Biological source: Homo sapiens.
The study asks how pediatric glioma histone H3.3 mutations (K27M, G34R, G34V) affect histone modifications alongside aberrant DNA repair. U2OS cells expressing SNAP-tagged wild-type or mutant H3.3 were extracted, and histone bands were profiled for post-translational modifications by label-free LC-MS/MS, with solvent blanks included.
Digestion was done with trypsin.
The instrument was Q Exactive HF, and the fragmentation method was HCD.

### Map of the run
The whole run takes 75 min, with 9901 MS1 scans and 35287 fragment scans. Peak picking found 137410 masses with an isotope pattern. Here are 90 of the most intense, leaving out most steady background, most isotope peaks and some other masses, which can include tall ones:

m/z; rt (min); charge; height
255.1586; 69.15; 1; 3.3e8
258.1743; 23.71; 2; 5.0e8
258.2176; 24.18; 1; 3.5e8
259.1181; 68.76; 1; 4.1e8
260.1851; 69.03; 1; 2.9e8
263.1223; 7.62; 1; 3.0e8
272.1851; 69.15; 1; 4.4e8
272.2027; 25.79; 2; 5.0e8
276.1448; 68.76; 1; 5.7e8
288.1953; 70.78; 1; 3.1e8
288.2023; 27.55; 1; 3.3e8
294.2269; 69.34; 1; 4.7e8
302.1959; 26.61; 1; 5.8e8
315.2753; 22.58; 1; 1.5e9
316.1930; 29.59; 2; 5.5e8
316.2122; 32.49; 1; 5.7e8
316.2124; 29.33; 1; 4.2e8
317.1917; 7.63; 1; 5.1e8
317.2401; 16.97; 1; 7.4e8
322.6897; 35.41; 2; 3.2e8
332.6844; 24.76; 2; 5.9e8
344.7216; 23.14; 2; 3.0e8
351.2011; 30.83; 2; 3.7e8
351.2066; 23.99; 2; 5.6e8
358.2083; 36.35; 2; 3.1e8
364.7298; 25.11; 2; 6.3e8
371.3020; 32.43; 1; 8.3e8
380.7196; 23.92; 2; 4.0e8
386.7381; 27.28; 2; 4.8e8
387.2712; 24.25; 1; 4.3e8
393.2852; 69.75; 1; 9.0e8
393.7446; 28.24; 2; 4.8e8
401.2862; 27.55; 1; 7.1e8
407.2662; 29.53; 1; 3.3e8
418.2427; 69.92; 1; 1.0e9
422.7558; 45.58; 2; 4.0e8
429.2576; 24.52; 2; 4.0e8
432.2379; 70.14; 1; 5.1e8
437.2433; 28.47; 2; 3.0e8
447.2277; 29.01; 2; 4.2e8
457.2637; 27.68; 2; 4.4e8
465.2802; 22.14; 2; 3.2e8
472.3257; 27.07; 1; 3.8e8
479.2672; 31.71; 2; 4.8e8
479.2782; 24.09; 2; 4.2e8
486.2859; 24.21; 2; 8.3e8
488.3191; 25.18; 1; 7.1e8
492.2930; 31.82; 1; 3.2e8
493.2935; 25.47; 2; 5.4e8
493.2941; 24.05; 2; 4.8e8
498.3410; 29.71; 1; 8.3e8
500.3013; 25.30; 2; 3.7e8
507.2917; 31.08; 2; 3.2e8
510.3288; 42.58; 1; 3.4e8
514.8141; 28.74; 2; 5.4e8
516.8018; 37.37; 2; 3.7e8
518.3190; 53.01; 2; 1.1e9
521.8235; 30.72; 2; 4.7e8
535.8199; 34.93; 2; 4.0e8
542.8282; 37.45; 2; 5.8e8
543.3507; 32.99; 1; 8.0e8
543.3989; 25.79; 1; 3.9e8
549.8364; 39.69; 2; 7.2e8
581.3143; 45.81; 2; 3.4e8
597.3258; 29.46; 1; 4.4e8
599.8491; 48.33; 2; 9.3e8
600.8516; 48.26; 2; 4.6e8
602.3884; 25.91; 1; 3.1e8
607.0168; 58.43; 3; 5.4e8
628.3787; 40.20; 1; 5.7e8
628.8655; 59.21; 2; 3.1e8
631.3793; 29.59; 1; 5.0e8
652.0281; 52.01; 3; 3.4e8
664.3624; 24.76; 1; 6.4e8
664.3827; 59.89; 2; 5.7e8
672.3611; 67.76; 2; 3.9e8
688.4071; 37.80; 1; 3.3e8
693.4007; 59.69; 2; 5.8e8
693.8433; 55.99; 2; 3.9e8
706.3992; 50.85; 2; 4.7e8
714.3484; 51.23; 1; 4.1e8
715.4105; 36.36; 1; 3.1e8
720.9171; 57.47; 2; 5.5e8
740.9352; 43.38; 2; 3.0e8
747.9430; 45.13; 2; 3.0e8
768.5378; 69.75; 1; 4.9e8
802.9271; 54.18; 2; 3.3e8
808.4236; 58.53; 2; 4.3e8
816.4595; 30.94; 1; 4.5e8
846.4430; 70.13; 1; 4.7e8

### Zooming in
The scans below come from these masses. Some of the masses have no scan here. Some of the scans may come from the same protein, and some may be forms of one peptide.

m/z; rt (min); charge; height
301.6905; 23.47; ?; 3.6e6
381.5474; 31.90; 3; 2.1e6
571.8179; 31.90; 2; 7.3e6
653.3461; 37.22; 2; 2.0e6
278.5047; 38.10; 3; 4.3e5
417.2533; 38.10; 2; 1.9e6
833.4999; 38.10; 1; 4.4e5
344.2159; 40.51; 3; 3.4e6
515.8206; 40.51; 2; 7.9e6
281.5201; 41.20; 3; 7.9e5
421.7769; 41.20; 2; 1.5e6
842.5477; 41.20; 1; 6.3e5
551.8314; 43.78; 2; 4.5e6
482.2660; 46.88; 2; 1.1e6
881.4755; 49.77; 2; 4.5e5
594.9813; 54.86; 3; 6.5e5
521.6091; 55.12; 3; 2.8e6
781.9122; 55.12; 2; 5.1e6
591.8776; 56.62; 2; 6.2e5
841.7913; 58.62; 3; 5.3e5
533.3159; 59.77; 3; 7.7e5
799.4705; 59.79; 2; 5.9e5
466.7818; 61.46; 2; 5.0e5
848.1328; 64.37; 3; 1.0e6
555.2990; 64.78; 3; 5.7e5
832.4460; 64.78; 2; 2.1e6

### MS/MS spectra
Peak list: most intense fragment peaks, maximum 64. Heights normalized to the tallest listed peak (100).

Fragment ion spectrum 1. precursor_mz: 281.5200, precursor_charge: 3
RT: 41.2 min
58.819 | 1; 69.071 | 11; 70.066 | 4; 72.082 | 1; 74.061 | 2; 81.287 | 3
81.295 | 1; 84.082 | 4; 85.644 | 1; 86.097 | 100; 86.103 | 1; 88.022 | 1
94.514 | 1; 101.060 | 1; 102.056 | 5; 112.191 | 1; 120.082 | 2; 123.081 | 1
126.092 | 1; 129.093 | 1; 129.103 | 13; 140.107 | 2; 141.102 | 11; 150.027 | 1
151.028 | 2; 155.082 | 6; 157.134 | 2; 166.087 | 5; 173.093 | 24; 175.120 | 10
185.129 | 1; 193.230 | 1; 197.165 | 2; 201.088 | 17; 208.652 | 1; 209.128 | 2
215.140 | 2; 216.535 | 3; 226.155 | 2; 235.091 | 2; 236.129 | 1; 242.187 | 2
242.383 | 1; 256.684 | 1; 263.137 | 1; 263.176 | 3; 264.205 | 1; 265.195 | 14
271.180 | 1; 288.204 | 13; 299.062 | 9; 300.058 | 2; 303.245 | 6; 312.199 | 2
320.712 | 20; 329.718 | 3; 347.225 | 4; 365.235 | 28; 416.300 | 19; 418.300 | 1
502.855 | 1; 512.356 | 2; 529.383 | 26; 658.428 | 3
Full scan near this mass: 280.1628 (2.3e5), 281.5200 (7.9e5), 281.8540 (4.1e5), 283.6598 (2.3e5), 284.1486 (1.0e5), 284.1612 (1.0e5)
Suggested sequence: IAELKLR [confident, 99%]
Ion assignments:
* 175.12 = y1
* 288.20 = y2
* 416.30 = y3
* 208.65 = y3++
* 529.38 = y4
* 265.20 = y4++
* 658.43 = y5
* 329.72 = y5++
* 365.24 = y6++
* 185.13 = b2
* 271.18 = y2-NH3
* 512.36 = y4-NH3
* 256.68 = y4-NH3++
* 320.71 = y5-H2O++
* 157.13 = a2
* 173.09 = internal AE-CO
* 201.09 = internal AE
* 242.19 = internal LK
* 84.08 = imm(K-NH3)
* 86.10 = imm(L/I)
* 102.06 = imm(E)

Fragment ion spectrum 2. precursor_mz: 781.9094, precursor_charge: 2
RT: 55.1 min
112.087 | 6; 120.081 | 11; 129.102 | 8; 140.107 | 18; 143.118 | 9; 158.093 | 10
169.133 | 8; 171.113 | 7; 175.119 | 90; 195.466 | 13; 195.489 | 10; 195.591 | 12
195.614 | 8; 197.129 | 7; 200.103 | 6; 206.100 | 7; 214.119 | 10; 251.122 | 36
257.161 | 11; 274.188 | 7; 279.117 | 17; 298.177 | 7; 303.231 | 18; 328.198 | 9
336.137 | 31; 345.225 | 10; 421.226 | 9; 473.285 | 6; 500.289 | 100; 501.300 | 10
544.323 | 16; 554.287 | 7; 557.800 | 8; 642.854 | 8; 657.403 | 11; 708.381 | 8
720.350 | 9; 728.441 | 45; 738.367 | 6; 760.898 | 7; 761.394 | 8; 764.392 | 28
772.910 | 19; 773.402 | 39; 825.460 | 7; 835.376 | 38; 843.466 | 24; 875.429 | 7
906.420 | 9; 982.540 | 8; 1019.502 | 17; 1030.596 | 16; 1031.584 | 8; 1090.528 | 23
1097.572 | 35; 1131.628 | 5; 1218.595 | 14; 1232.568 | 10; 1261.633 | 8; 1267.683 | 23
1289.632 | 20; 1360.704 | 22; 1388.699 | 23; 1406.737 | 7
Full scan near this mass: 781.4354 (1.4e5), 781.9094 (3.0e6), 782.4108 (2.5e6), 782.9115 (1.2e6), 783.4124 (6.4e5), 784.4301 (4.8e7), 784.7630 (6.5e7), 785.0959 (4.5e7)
Suggested sequence: MFGIDRDAIAQAVR [confident, 99%]
Ion assignments:
* 175.12 = y1
* 274.19 = y2
* 345.23 = y3
* 473.29 = y4
* 544.32 = y5
* 657.40 = y6
* 728.44 = y7
* 843.47 = y8
* 500.29 = y9++
* 557.80 = y10++
* 642.85 = y12++
* 279.12 = b2
* 336.14 = b3
* 720.35 = b6
* 835.38 = b7
* 906.42 = b8
* 1019.50 = b9
* 1090.53 = b10
* 1218.60 = b11
* 1289.63 = b12
* 1388.70 = b13
* 158.09 = y1-NH3
* 257.16 = y2-NH3
* 328.20 = y3-NH3
* 825.46 = y8-H2O
* 982.54 = y9-NH3
* 1097.57 = y10-NH3
* 1267.68 = y12-NH3
* 251.12 = a2
* 1261.63 = a12
* 1360.70 = a13
* 772.91 = prec-H2O++
* 773.40 = prec-NH3++
* 143.12 = internal GI-CO
* 171.11 = internal GI
* 200.10 = internal AQ
* 112.09 = imm(R-NH3)
* 120.08 = imm(F)

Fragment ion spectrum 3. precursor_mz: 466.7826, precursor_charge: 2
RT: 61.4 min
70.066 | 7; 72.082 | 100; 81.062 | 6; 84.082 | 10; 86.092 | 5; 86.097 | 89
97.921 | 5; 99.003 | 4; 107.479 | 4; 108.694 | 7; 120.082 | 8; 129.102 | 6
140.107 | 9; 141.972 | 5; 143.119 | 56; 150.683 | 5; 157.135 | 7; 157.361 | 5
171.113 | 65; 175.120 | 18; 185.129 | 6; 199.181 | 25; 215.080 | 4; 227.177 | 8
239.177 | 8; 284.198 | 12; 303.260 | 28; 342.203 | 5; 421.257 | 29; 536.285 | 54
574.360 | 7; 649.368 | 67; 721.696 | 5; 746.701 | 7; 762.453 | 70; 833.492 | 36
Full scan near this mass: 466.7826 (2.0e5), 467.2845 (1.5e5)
Suggested sequence: VALLDVFR [fairly confident, 95%]
Ion assignments:
* 175.12 = y1
* 421.26 = y3
* 536.29 = y4
* 649.37 = y5
* 762.45 = y6
* 833.49 = y7
* 171.11 = b2
* 284.20 = b3
* 143.12 = a2
* 157.14 = internal AL-CO
* 185.13 = internal AL
* 199.18 = internal LL-CO
* 227.18 = internal LL
* 342.20 = internal LLD
* 72.08 = imm(V)
* 86.10 = imm(L/I)
* 120.08 = imm(F)

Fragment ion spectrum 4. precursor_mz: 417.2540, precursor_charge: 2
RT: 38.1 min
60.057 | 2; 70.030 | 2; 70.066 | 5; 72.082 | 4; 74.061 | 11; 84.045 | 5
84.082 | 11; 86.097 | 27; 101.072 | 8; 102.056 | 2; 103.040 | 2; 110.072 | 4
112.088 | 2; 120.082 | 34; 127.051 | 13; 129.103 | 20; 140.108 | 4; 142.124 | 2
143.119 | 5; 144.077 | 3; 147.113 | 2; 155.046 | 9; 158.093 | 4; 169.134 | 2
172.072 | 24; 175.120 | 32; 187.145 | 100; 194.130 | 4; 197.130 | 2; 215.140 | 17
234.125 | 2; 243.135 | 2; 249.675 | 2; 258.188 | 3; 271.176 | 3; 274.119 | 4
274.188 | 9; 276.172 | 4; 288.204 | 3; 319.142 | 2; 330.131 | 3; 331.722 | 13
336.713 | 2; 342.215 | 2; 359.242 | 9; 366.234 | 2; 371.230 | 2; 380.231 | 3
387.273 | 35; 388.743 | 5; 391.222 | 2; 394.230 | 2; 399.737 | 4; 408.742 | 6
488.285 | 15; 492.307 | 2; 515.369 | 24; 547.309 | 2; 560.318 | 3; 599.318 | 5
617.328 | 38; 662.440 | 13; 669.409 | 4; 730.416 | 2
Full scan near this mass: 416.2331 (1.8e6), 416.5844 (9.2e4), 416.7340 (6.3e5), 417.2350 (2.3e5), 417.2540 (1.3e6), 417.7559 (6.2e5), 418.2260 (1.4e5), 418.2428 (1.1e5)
Suggested sequence: GNFKLVR [confident, 99%]
Ion assignments:
* 175.12 = y1
* 274.19 = y2
* 387.27 = y3
* 515.37 = y4
* 258.19 = y4++
* 662.44 = y5
* 331.72 = y5++
* 388.74 = y6++
* 172.07 = b2
* 319.14 = b3
* 560.32 = b5
* 158.09 = y1-NH3
* 249.68 = y4-NH3++
* 380.23 = y6-NH3++
* 155.05 = b2-NH3
* 144.08 = a2
* 408.74 = prec-NH3++
* 276.17 = internal FK
* 72.08 = imm(V)
* 84.08 = imm(K-NH3)
* 86.10 = imm(L/I)
* 112.09 = imm(R-NH3)
* 120.08 = imm(F)

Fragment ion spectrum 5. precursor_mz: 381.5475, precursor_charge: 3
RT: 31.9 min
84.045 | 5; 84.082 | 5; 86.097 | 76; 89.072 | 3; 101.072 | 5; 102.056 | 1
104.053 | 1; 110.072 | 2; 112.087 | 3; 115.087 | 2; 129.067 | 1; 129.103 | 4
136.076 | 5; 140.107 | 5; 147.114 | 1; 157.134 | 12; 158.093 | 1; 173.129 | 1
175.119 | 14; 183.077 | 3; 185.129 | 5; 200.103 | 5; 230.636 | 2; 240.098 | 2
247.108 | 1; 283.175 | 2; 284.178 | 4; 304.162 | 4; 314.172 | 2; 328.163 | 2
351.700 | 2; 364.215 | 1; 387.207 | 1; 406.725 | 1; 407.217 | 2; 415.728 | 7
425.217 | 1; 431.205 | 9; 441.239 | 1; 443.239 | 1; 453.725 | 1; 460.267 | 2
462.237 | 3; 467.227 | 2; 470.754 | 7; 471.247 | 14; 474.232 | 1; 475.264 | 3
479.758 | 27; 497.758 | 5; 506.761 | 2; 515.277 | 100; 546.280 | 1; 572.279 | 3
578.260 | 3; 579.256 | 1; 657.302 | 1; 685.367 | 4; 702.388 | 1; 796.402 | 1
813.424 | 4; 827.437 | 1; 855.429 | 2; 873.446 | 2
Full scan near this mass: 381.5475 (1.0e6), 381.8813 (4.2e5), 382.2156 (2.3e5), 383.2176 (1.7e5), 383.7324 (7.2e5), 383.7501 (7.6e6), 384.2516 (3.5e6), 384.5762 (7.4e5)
Suggested sequence: IAQQLERER [confident, 99%]
Ion assignments:
* 175.12 = y1
* 304.16 = y2
* 460.27 = y3
* 230.64 = y3++
* 702.39 = y5
* 351.70 = y5++
* 415.73 = y6++
* 479.76 = y7++
* 515.28 = y8++
* 185.13 = b2
* 158.09 = y1-NH3
* 443.24 = y3-NH3
* 572.28 = y4-NH3
* 685.37 = y5-NH3
* 813.42 = y6-NH3
* 406.73 = y6-H2O++
* 407.22 = y6-NH3++
* 470.75 = y7-H2O++
* 471.25 = y7-NH3++
* 506.76 = y8-NH3++
* 157.13 = a2
* 200.10 = internal AQ
* 328.16 = internal AQQ
* 84.05 = imm(E-H2O)
* 86.10 = imm(L/I)
* 101.07 = imm(Q)
* 102.06 = imm(E)
* 112.09 = imm(R-NH3)

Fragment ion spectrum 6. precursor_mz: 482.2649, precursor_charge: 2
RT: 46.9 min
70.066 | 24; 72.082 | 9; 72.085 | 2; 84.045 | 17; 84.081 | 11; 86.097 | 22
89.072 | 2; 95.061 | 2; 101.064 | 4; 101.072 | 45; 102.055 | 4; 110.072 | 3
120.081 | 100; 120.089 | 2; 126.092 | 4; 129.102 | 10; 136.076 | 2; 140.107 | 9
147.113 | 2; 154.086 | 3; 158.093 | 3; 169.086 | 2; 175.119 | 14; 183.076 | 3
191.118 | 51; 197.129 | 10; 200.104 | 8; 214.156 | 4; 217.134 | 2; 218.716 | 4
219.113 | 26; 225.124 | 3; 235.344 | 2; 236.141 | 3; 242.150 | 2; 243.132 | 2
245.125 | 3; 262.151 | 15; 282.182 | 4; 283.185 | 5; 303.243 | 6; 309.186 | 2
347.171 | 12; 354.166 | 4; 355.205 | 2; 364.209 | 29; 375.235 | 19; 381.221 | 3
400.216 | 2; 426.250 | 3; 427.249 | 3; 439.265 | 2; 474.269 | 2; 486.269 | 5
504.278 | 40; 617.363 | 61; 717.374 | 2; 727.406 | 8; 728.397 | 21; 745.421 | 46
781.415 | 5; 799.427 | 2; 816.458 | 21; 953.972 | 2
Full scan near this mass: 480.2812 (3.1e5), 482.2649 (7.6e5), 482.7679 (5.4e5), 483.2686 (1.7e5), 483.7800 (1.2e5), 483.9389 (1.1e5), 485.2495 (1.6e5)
Suggested sequence: FAQLELSR [confident, 99%]
Ion assignments:
* 175.12 = y1
* 262.15 = y2
* 375.24 = y3
* 504.28 = y4
* 617.36 = y5
* 309.19 = y5++
* 745.42 = y6
* 816.46 = y7
* 219.11 = b2
* 347.17 = b3
* 158.09 = y1-NH3
* 245.13 = y2-NH3
* 486.27 = y4-H2O
* 727.41 = y6-H2O
* 728.40 = y6-NH3
* 364.21 = y6-H2O++
* 799.43 = y7-NH3
* 400.22 = y7-NH3++
* 191.12 = a2
* 200.10 = internal AQ
* 214.16 = internal QL-CO
* 225.12 = internal LE-H2O
* 242.15 = internal QL
* 243.13 = internal LE
* 84.05 = imm(E-H2O)
* 86.10 = imm(L/I)
* 101.07 = imm(Q)
* 102.06 = imm(E)
* 120.08 = imm(F)

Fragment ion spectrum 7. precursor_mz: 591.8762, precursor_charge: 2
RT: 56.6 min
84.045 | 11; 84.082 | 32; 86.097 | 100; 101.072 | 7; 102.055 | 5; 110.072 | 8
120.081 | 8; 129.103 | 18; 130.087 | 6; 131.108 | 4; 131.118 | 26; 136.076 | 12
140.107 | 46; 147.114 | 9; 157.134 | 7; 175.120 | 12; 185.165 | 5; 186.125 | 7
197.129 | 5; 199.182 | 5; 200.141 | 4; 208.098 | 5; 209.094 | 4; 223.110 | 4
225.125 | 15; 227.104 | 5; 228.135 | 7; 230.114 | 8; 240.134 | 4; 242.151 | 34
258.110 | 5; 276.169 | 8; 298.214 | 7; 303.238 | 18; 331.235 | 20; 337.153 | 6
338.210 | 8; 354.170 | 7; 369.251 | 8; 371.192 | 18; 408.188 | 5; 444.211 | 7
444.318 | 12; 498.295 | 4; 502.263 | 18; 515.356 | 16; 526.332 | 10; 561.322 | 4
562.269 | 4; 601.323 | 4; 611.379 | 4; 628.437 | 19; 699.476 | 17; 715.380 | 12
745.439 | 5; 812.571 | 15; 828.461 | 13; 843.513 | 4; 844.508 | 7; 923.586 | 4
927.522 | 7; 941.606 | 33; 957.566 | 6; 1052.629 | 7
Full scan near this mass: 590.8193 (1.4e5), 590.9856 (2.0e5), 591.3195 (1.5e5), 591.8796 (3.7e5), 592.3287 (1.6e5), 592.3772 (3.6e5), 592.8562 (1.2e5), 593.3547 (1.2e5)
Suggested sequence: LQELALALK[Propionyl]K [fairly confident, 90%]
Ion assignments:
* 147.11 = y1
* 331.24 = y2
* 444.32 = y3
* 515.36 = y4
* 628.44 = y5
* 699.48 = y6
* 812.57 = y7
* 941.61 = y8
* 242.15 = b2
* 371.19 = b3
* 129.10 = y1-H2O
* 130.09 = y1-NH3
* 923.59 = y8-H2O
* 1052.63 = y9-NH3
* 526.33 = y9-H2O++
* 225.13 = b2-NH3
* 354.17 = b3-NH3
* 230.11 = internal QE-CO
* 258.11 = internal QE
* 298.21 = internal LK[Propionyl]
* 369.25 = internal ALK[Propionyl]
* 84.05 = imm(E-H2O)
* 84.08 = imm(K-NH3)
* 86.10 = imm(L/I)
* 101.07 = imm(Q)
* 102.06 = imm(E)

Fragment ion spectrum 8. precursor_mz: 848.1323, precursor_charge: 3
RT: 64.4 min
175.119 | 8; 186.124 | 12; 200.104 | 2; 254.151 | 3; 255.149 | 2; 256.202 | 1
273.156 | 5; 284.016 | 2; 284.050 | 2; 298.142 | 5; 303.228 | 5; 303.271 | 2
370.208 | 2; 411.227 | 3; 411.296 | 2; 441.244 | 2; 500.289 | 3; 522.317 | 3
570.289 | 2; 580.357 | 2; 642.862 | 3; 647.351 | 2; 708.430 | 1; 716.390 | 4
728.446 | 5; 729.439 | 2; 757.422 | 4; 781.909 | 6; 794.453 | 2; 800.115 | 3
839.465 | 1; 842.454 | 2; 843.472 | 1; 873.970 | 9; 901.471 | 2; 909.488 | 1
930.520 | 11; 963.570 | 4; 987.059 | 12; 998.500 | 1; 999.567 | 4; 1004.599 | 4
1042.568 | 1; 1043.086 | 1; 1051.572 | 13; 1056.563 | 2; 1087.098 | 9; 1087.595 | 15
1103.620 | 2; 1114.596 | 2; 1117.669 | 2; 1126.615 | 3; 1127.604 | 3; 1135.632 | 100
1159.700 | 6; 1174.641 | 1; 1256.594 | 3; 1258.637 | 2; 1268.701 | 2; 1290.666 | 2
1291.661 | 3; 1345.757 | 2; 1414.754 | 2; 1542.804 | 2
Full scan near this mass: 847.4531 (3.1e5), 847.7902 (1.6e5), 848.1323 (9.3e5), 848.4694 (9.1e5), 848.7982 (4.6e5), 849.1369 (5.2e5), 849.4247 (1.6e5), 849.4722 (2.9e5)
Relative to scan 2, this peptide measures about 979.57 Da heavier. Shared peaks include scan 2's y1, y7, y8, y9++ and y12++.
Suggested sequence: SGKPAELLK[Propionyl]MFGIDRDAIAQAVR [fairly confident, 90%]
Ion assignments:
* 175.12 = y1
* 728.45 = y7
* 843.47 = y8
* 999.57 = y9
* 500.29 = y9++
* 1114.60 = y10
* 642.86 = y12++
* 716.39 = y13++
* 781.91 = y14++
* 873.97 = y15++
* 930.52 = y16++
* 987.06 = y17++
* 1051.57 = y18++
* 1087.10 = y19++
* 1135.63 = y20++
* 800.12 = y21+++
* 273.16 = b3
* 370.21 = b4
* 441.24 = b5
* 570.29 = b6
* 1414.75 = y13-NH3
* 1042.57 = y18-H2O++
* 1126.62 = y20-H2O++
* 255.15 = b3-H2O
* 842.45 = prec-NH3+++
* 186.12 = internal GK
* 200.10 = internal AQ
* 298.14 = internal PAE
* 411.23 = internal PAEL
* 411.30 = internal LLK[Propionyl]
* 708.43 = internal PAELLK[Propionyl]
* 1087.60 = y19++ 13C

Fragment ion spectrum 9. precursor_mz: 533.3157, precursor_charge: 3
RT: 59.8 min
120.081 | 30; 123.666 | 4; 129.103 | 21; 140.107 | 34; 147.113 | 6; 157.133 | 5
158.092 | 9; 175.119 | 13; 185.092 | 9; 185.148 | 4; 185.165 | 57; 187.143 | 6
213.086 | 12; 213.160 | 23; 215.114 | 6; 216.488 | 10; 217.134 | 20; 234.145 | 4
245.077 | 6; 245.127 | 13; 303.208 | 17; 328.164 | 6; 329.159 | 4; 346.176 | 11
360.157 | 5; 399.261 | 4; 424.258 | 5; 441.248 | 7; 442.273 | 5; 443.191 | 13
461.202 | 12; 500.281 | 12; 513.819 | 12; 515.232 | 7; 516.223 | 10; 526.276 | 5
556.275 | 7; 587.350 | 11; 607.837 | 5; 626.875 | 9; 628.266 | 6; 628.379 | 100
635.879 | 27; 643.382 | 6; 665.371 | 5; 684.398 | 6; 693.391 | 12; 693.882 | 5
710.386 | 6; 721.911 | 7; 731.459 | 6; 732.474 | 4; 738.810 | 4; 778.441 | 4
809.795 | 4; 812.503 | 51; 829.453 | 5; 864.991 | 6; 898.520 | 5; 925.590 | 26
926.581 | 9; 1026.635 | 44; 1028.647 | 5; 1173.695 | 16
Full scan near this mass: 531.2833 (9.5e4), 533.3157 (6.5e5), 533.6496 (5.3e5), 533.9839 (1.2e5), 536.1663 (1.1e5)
Suggested sequence: VLDPFTIK[Propionyl]PLDRK [fairly confident, 90%]
Ion assignments:
* 147.11 = y1
* 303.21 = y2
* 628.38 = y5
* 812.50 = y6
* 925.59 = y7
* 1026.64 = y8
* 513.82 = y8++
* 1173.70 = y9
* 587.35 = y9++
* 635.88 = y10++
* 424.26 = y10+++
* 693.39 = y11++
* 213.16 = b2
* 129.10 = y1-H2O
* 626.88 = y10-H2O++
* 684.40 = y11-H2O++
* 185.17 = a2
* 185.09 = internal DP-CO
* 213.09 = internal DP
* 217.13 = internal PF-CO
* 245.13 = internal PF
* 328.16 = internal PFT-H2O
* 346.18 = internal PFT
* 360.16 = internal DPF
* 399.26 = internal TIK[Propionyl]
* 461.20 = internal DPFT
* 643.38 = internal PFTIK[Propionyl]
* 120.08 = imm(F)

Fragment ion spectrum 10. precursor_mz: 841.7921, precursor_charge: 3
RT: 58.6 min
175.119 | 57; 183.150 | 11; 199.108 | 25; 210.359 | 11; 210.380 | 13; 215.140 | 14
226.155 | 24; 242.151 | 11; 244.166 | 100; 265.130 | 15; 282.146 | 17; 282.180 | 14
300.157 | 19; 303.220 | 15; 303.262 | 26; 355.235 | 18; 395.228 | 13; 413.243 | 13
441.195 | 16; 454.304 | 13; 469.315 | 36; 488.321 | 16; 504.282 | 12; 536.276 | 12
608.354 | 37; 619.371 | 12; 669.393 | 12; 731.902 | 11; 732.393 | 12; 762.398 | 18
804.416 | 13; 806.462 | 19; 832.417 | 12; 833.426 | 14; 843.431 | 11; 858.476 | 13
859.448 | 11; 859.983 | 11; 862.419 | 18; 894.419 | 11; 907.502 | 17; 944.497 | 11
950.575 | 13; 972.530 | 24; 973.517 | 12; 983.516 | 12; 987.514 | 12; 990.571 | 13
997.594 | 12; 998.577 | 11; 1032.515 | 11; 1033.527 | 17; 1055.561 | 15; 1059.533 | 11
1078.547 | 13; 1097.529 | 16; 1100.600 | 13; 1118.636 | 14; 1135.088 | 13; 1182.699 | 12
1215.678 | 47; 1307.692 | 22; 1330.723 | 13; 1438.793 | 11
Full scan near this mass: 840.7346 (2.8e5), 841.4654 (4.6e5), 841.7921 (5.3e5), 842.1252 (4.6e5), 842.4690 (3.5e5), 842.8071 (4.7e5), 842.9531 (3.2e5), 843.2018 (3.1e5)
Suggested sequence: TPTLYLDFKLDPGAK[Propionyl]HSQPIPK as its M+1 isotope [fairly confident, 90%]
Ion assignments:
* 244.17 = y2
* 454.30 = y4
* 669.39 = y6
* 806.46 = y7
* 990.57 = y8
* 1118.64 = y10
* 1215.68 = y11
* 608.35 = y11++
* 1330.72 = y12
* 859.98 = y15++
* 1055.56 = y18++
* 199.11 = b2
* 300.16 = b3
* 413.24 = b4
* 804.42 = b7
* 1307.69 = b11
* 226.16 = y2-H2O
* 282.15 = b3-H2O
* 395.23 = b4-H2O
* 504.28 = internal LDFK

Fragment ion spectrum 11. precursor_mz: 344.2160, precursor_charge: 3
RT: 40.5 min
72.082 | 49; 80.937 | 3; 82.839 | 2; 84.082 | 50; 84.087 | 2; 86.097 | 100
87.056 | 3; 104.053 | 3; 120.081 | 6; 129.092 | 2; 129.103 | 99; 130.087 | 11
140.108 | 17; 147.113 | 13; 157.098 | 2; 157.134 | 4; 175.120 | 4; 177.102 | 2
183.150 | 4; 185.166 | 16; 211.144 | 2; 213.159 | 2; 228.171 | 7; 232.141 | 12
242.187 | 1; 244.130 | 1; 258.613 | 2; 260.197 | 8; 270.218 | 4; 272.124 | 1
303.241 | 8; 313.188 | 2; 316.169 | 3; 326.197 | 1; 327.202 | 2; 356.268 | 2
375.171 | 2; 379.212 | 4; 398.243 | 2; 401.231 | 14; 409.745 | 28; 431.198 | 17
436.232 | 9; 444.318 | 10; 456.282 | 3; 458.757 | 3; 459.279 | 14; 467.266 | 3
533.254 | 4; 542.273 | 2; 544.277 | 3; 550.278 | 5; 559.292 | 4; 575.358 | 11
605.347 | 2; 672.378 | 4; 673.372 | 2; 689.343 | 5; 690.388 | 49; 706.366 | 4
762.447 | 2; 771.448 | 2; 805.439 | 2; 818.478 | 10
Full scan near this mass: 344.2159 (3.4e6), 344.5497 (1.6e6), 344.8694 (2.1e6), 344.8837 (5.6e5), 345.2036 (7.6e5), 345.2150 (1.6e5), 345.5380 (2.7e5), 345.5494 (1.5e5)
Suggested sequence: LVKDMK[Propionyl]IK [fairly confident, 90%]
Ion assignments:
* 147.11 = y1
* 260.20 = y2
* 444.32 = y3
* 575.36 = y4
* 690.39 = y5
* 818.48 = y6
* 409.75 = y6++
* 459.28 = y7++
* 213.16 = b2
* 456.28 = b4
* 771.45 = b6
* 129.10 = y1-H2O
* 130.09 = y1-NH3
* 242.19 = y2-H2O
* 672.38 = y5-H2O
* 401.23 = y6-NH3++
* 185.17 = a2
* 228.17 = internal VK
* 244.13 = internal KD
* 316.17 = internal MK[Propionyl]
* 375.17 = internal KDM
* 431.20 = internal DMK[Propionyl]
* 559.29 = internal KDMK[Propionyl]
* 72.08 = imm(V)
* 84.08 = imm(K-NH3)
* 86.10 = imm(L/I)
* 104.05 = imm(M)

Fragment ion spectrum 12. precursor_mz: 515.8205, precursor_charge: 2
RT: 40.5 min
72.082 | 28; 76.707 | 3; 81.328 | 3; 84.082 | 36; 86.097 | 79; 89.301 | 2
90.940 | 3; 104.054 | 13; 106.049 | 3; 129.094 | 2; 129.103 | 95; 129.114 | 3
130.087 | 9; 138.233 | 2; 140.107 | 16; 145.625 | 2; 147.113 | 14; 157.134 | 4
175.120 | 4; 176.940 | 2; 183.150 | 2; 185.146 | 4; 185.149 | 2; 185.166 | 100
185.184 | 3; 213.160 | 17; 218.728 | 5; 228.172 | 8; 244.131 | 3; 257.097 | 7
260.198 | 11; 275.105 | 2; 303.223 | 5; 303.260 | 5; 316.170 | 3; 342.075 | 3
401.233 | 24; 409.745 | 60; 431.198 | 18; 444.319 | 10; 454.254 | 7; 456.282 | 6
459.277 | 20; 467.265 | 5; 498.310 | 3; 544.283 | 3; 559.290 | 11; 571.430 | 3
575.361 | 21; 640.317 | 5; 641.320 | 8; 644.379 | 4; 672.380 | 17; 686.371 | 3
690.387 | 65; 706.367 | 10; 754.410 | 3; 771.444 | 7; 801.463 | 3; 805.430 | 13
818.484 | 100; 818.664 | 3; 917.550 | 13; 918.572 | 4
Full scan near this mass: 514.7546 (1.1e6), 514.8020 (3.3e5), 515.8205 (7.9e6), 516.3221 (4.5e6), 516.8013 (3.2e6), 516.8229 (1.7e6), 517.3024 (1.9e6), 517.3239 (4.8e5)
Same neutral mass as scan 11, in a different charge state and at about the same time. Recurring here: scan 11's y1, y2, y3, y4, y5, y6, y6++ and y7++.
Suggested sequence: LVKDMK[Propionyl]IK [fairly confident, 90%]
Ion assignments:
* 147.11 = y1
* 260.20 = y2
* 444.32 = y3
* 575.36 = y4
* 690.39 = y5
* 818.48 = y6
* 409.75 = y6++
* 917.55 = y7
* 459.28 = y7++
* 213.16 = b2
* 456.28 = b4
* 771.44 = b6
* 129.10 = y1-H2O
* 130.09 = y1-NH3
* 672.38 = y5-H2O
* 801.46 = y6-NH3
* 401.23 = y6-NH3++
* 185.17 = a2
* 228.17 = internal VK
* 244.13 = internal KD
* 316.17 = internal MK[Propionyl]
* 431.20 = internal DMK[Propionyl]
* 544.28 = internal DMK[Propionyl]I
* 559.29 = internal KDMK[Propionyl]
* 72.08 = imm(V)
* 84.08 = imm(K-NH3)
* 86.10 = imm(L/I)
* 104.05 = imm(M)

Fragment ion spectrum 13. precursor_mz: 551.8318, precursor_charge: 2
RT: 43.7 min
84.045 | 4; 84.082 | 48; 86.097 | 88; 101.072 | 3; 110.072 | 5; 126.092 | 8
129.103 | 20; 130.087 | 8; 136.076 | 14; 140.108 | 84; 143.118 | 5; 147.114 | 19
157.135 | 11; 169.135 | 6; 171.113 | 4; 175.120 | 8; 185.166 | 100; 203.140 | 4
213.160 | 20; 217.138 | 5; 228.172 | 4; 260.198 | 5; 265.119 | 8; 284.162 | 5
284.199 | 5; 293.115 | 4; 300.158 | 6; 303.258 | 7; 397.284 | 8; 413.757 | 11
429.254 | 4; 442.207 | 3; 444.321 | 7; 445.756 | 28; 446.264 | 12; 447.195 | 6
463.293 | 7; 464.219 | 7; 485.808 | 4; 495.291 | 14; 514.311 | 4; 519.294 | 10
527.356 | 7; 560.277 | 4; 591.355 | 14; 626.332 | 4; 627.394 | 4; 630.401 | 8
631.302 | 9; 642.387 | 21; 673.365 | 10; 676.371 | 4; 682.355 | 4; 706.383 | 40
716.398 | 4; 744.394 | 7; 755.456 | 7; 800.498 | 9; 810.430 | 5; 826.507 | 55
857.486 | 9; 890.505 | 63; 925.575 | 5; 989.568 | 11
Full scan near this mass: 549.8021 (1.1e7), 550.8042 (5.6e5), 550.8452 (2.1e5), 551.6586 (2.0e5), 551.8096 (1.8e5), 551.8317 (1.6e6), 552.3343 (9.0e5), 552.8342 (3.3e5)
Relative to scan 12, this peptide measures about 72.02 Da heavier. The peaks in common include that scan's b2, y1, y2 and y3. Shifted by that mass, divided by the ion's charge: that scan's y6 to 890.51, y6++ to 445.76, y7 to 989.57, y7++ to 495.29.
Suggested sequence: LVK[Propionyl]DM[Oxidation]K[Propionyl]IK [fairly confident, 90%]
Ion assignments:
* 147.11 = y1
* 260.20 = y2
* 444.32 = y3
* 591.36 = y4
* 706.38 = y5
* 890.51 = y6
* 445.76 = y6++
* 989.57 = y7
* 495.29 = y7++
* 213.16 = b2
* 397.28 = b3
* 129.10 = y1-H2O
* 130.09 = y1-NH3
* 527.36 = y4-CH4SO
* 642.39 = y5-CH4SO
* 826.51 = y6-CH4SO
* 413.76 = y6-CH4SO++
* 925.58 = y7-CH4SO
* 463.29 = y7-CH4SO++
* 185.17 = a2
* 284.20 = internal VK[Propionyl]
* 300.16 = internal K[Propionyl]D
* 447.20 = internal K[Propionyl]DM[Oxidation]
* 560.28 = internal DM[Oxidation]K[Propionyl]I
* 84.08 = imm(K-NH3)
* 86.10 = imm(L/I)

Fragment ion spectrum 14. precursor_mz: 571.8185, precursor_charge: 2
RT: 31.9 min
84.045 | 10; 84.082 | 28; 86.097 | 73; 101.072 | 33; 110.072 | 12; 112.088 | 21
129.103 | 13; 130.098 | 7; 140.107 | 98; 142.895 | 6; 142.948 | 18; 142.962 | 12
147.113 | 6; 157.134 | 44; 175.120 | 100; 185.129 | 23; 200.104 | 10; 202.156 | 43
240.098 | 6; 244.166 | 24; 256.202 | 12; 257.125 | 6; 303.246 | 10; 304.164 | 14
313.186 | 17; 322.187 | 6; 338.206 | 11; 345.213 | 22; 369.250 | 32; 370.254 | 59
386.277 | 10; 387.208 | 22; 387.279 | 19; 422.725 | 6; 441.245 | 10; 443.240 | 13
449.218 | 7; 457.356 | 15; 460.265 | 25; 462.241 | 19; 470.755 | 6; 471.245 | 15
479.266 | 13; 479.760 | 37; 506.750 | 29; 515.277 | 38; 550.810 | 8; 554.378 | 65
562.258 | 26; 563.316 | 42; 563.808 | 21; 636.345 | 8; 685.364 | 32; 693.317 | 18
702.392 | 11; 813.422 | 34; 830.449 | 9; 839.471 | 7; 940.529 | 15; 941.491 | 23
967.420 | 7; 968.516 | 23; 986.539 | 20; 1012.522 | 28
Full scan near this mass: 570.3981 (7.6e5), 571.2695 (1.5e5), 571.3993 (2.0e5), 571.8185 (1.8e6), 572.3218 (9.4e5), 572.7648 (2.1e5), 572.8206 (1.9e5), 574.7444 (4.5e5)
The same neutral mass as scan 5, at another charge and at about the same time. Recurring here: that scan's b2, y1, y2, y3, y5, y7++ and y8++.
Suggested sequence: IAQQLERER [confident, 99%]
Ion assignments:
* 175.12 = y1
* 304.16 = y2
* 460.27 = y3
* 702.39 = y5
* 830.45 = y6
* 479.76 = y7++
* 515.28 = y8++
* 185.13 = b2
* 313.19 = b3
* 441.25 = b4
* 839.47 = b7
* 968.52 = b8
* 443.24 = y3-NH3
* 685.36 = y5-NH3
* 813.42 = y6-NH3
* 941.49 = y7-NH3
* 470.76 = y7-H2O++
* 471.25 = y7-NH3++
* 1012.52 = y8-NH3
* 157.13 = a2
* 940.53 = a8
* 84.05 = imm(E-H2O)
* 86.10 = imm(L/I)
* 101.07 = imm(Q)
* 112.09 = imm(R-NH3)

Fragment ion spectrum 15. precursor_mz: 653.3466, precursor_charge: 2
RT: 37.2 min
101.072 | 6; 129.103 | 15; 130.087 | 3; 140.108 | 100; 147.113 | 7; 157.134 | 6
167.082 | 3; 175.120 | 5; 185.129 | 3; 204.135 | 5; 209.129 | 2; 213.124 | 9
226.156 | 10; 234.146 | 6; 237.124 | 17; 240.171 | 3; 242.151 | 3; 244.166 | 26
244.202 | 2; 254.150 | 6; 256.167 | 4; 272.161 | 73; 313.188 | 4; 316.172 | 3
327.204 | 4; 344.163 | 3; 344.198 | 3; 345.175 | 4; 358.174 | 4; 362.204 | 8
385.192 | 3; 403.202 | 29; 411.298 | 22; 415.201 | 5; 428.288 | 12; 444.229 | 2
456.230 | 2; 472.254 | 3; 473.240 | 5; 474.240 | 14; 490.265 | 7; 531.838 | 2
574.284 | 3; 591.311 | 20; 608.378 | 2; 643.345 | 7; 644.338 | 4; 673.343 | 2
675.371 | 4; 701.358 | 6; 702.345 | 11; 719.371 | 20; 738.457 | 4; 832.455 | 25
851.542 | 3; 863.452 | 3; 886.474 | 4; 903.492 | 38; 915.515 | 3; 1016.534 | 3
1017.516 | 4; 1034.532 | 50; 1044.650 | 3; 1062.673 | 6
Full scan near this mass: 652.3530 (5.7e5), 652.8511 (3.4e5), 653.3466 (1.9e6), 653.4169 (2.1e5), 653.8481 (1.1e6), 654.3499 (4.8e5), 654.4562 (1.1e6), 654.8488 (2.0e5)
Suggested sequence: SK[Propionyl]MAIQTQQSK [fairly confident, 90%]
Ion assignments:
* 147.11 = y1
* 234.15 = y2
* 362.20 = y3
* 490.27 = y4
* 591.31 = y5
* 719.37 = y6
* 832.46 = y7
* 903.49 = y8
* 1034.53 = y9
* 272.16 = b2
* 403.20 = b3
* 474.24 = b4
* 129.10 = y1-H2O
* 130.09 = y1-NH3
* 345.18 = y3-NH3
* 472.25 = y4-H2O
* 473.24 = y4-NH3
* 574.28 = y5-NH3
* 701.36 = y6-H2O
* 702.35 = y6-NH3
* 886.47 = y8-NH3
* 1017.52 = y9-NH3
* 254.15 = b2-H2O
* 385.19 = b3-H2O
* 456.23 = b4-H2O
* 244.17 = a2
* 644.34 = prec-H2O++
* 157.13 = internal AI-CO
* 185.13 = internal AI
* 242.15 = internal IQ
* 313.19 = internal AIQ
* 316.17 = internal K[Propionyl]M
* 358.17 = internal QTQ
* 444.23 = internal MAIQ
* 101.07 = imm(Q)

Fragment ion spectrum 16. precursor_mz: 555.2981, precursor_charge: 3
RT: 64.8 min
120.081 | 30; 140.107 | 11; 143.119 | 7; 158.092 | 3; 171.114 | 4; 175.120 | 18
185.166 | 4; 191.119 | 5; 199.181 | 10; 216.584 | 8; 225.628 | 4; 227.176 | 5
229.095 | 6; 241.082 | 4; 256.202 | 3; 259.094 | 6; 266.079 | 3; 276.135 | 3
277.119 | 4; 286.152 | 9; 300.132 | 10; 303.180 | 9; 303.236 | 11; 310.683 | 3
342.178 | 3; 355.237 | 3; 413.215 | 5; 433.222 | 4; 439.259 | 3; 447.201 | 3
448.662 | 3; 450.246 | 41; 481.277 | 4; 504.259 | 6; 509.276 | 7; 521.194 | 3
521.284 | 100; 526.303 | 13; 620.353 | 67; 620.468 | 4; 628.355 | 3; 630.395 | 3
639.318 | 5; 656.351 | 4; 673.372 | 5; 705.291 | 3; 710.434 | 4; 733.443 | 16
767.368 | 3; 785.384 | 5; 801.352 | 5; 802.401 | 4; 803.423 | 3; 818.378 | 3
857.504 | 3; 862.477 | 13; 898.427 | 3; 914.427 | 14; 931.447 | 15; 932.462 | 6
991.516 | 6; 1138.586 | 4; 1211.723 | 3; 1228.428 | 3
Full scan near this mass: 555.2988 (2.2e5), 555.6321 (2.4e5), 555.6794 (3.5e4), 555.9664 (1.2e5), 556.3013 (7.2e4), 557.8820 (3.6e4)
Suggested sequence: LLNNAFEELVAFQR [confident, 99%]
Ion assignments:
* 175.12 = y1
* 303.18 = y2
* 450.25 = y3
* 225.63 = y3++
* 521.28 = y4
* 620.35 = y5
* 310.68 = y5++
* 733.44 = y6
* 862.48 = y7
* 991.52 = y8
* 1138.59 = y9
* 227.18 = b2
* 526.30 = b5
* 673.37 = b6
* 802.40 = b7
* 931.45 = b8
* 158.09 = y1-NH3
* 286.15 = y2-NH3
* 433.22 = y3-NH3
* 504.26 = y4-NH3
* 509.28 = b5-NH3
* 656.35 = b6-NH3
* 785.38 = b7-NH3
* 914.43 = b8-NH3
* 199.18 = a2
* 143.12 = internal VA-CO
* 171.11 = internal VA
* 229.10 = internal NN
* 241.08 = internal EE-H2O
* 259.09 = internal EE
* 276.14 = internal FQ
* 277.12 = internal FE
* 300.13 = internal NNA
* 342.18 = internal LNN
* 413.22 = internal LNNA
* 447.20 = internal NNAF
* 120.08 = imm(F)

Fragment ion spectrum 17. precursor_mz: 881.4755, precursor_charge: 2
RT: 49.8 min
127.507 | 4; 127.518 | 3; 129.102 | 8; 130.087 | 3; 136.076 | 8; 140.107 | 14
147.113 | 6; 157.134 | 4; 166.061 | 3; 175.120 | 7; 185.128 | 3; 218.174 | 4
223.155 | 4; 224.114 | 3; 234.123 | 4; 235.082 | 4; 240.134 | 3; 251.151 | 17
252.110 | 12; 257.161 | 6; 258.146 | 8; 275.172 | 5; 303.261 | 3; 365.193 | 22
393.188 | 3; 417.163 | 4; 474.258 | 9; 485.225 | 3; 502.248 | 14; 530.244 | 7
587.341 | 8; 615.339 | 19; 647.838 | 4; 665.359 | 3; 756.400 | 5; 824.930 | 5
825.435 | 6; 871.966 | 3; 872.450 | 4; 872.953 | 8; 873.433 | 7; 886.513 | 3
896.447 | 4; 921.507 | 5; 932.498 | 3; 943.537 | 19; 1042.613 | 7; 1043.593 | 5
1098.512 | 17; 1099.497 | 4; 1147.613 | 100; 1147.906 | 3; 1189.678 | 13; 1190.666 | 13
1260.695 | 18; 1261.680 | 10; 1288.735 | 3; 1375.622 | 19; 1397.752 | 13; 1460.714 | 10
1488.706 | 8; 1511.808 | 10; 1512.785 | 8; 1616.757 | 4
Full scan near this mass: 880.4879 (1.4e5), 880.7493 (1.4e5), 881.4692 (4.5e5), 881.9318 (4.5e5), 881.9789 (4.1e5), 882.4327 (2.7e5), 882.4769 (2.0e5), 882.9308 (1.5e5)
Suggested sequence: IHNHLPEIQK[Propionyl]FSSR [leaning, 80%]; other [doubtful, 20%]
Ion assignments:
* 175.12 = y1
* 921.51 = y7
* 1147.61 = y9
* 1260.70 = y10
* 1397.75 = y11
* 1511.81 = y12
* 756.40 = y12++
* 824.93 = y13++
* 251.15 = b2
* 365.19 = b3
* 502.25 = b4
* 615.34 = b5
* 485.23 = b4-NH3
* 223.16 = a2
* 474.26 = a4
* 587.34 = a5
* 872.95 = prec-NH3++
* 224.11 = internal HN-CO
* 252.11 = internal HN
* 825.44 = y13++ 13C

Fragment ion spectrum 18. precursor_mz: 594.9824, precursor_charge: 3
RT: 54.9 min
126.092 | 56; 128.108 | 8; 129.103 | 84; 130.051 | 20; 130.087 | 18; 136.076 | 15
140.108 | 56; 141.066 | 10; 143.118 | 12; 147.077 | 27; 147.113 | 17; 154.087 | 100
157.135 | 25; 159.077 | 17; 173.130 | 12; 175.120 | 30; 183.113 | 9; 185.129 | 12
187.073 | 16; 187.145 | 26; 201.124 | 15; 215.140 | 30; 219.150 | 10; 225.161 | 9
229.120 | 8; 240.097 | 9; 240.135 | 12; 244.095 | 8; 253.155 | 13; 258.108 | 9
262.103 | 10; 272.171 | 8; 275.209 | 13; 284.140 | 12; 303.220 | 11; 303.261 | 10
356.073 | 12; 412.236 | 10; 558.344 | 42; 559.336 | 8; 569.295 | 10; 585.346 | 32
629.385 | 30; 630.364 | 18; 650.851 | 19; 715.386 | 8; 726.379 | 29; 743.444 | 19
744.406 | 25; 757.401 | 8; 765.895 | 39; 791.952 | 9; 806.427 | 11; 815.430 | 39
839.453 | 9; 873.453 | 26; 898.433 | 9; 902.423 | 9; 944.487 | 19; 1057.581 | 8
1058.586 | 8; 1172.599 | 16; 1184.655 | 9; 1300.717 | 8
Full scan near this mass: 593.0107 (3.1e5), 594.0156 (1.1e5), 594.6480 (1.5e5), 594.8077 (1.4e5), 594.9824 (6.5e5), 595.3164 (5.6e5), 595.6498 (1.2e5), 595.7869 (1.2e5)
Suggested sequence: no reliable match

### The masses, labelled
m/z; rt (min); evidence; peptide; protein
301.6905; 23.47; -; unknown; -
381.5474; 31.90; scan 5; IAQQLERER; CHMP6
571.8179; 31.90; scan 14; IAQQLERER; CHMP6
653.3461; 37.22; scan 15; SK[Propionyl]MAIQTQQSK; TOMM40
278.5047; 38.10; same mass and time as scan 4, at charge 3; GNFKLVR; EIF2S3
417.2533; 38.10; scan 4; GNFKLVR; EIF2S3
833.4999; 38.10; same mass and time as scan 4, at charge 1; GNFKLVR; EIF2S3
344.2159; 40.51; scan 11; LVKDMK[Propionyl]IK; RPS2
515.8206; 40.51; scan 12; LVKDMK[Propionyl]IK; RPS2
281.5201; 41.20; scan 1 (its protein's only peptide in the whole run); IAELKLR; SGTA (rests on one peptide)
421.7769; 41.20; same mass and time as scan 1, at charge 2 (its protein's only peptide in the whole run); IAELKLR; SGTA (rests on one peptide)
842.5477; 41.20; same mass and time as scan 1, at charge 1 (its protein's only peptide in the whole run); IAELKLR; SGTA (rests on one peptide)
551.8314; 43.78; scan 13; LVK[Propionyl]DM[Oxidation]K[Propionyl]IK; RPS2
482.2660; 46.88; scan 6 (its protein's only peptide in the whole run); FAQLELSR; PRMT6 (rests on one peptide)
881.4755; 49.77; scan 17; IHNHLPEIQK[Propionyl]FSSR (uncertain); OXA1L, if the peptide is right
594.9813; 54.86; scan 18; unknown; -
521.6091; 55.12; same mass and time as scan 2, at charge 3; MFGIDRDAIAQAVR; TKT
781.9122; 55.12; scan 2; MFGIDRDAIAQAVR; TKT
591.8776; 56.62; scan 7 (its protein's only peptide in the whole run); LQELALALK[Propionyl]K; TMEM120A (rests on one peptide)
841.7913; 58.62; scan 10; TPTLYLDFKLDPGAK[Propionyl]HSQPIPK as its M+1 isotope; PIR
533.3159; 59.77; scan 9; VLDPFTIK[Propionyl]PLDRK; TKT
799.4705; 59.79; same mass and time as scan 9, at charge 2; VLDPFTIK[Propionyl]PLDRK; TKT
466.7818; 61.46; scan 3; VALLDVFR; MCM3
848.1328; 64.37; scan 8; SGKPAELLK[Propionyl]MFGIDRDAIAQAVR; TKT
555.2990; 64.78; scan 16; LLNNAFEELVAFQR; MCM3
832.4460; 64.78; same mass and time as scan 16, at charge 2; LLNNAFEELVAFQR; MCM3

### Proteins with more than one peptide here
- Scans 2, 8 and 9: 3 peptides of Transketolase (TKT, P29401). These scans cover residues 531-543 and 595-617 of its 623 residues.
- Scans 3 and 16: 2 peptides of DNA replication licensing factor MCM3 (MCM3, P25205). These scans cover residues 65-78 and 749-756 of its 808 residues.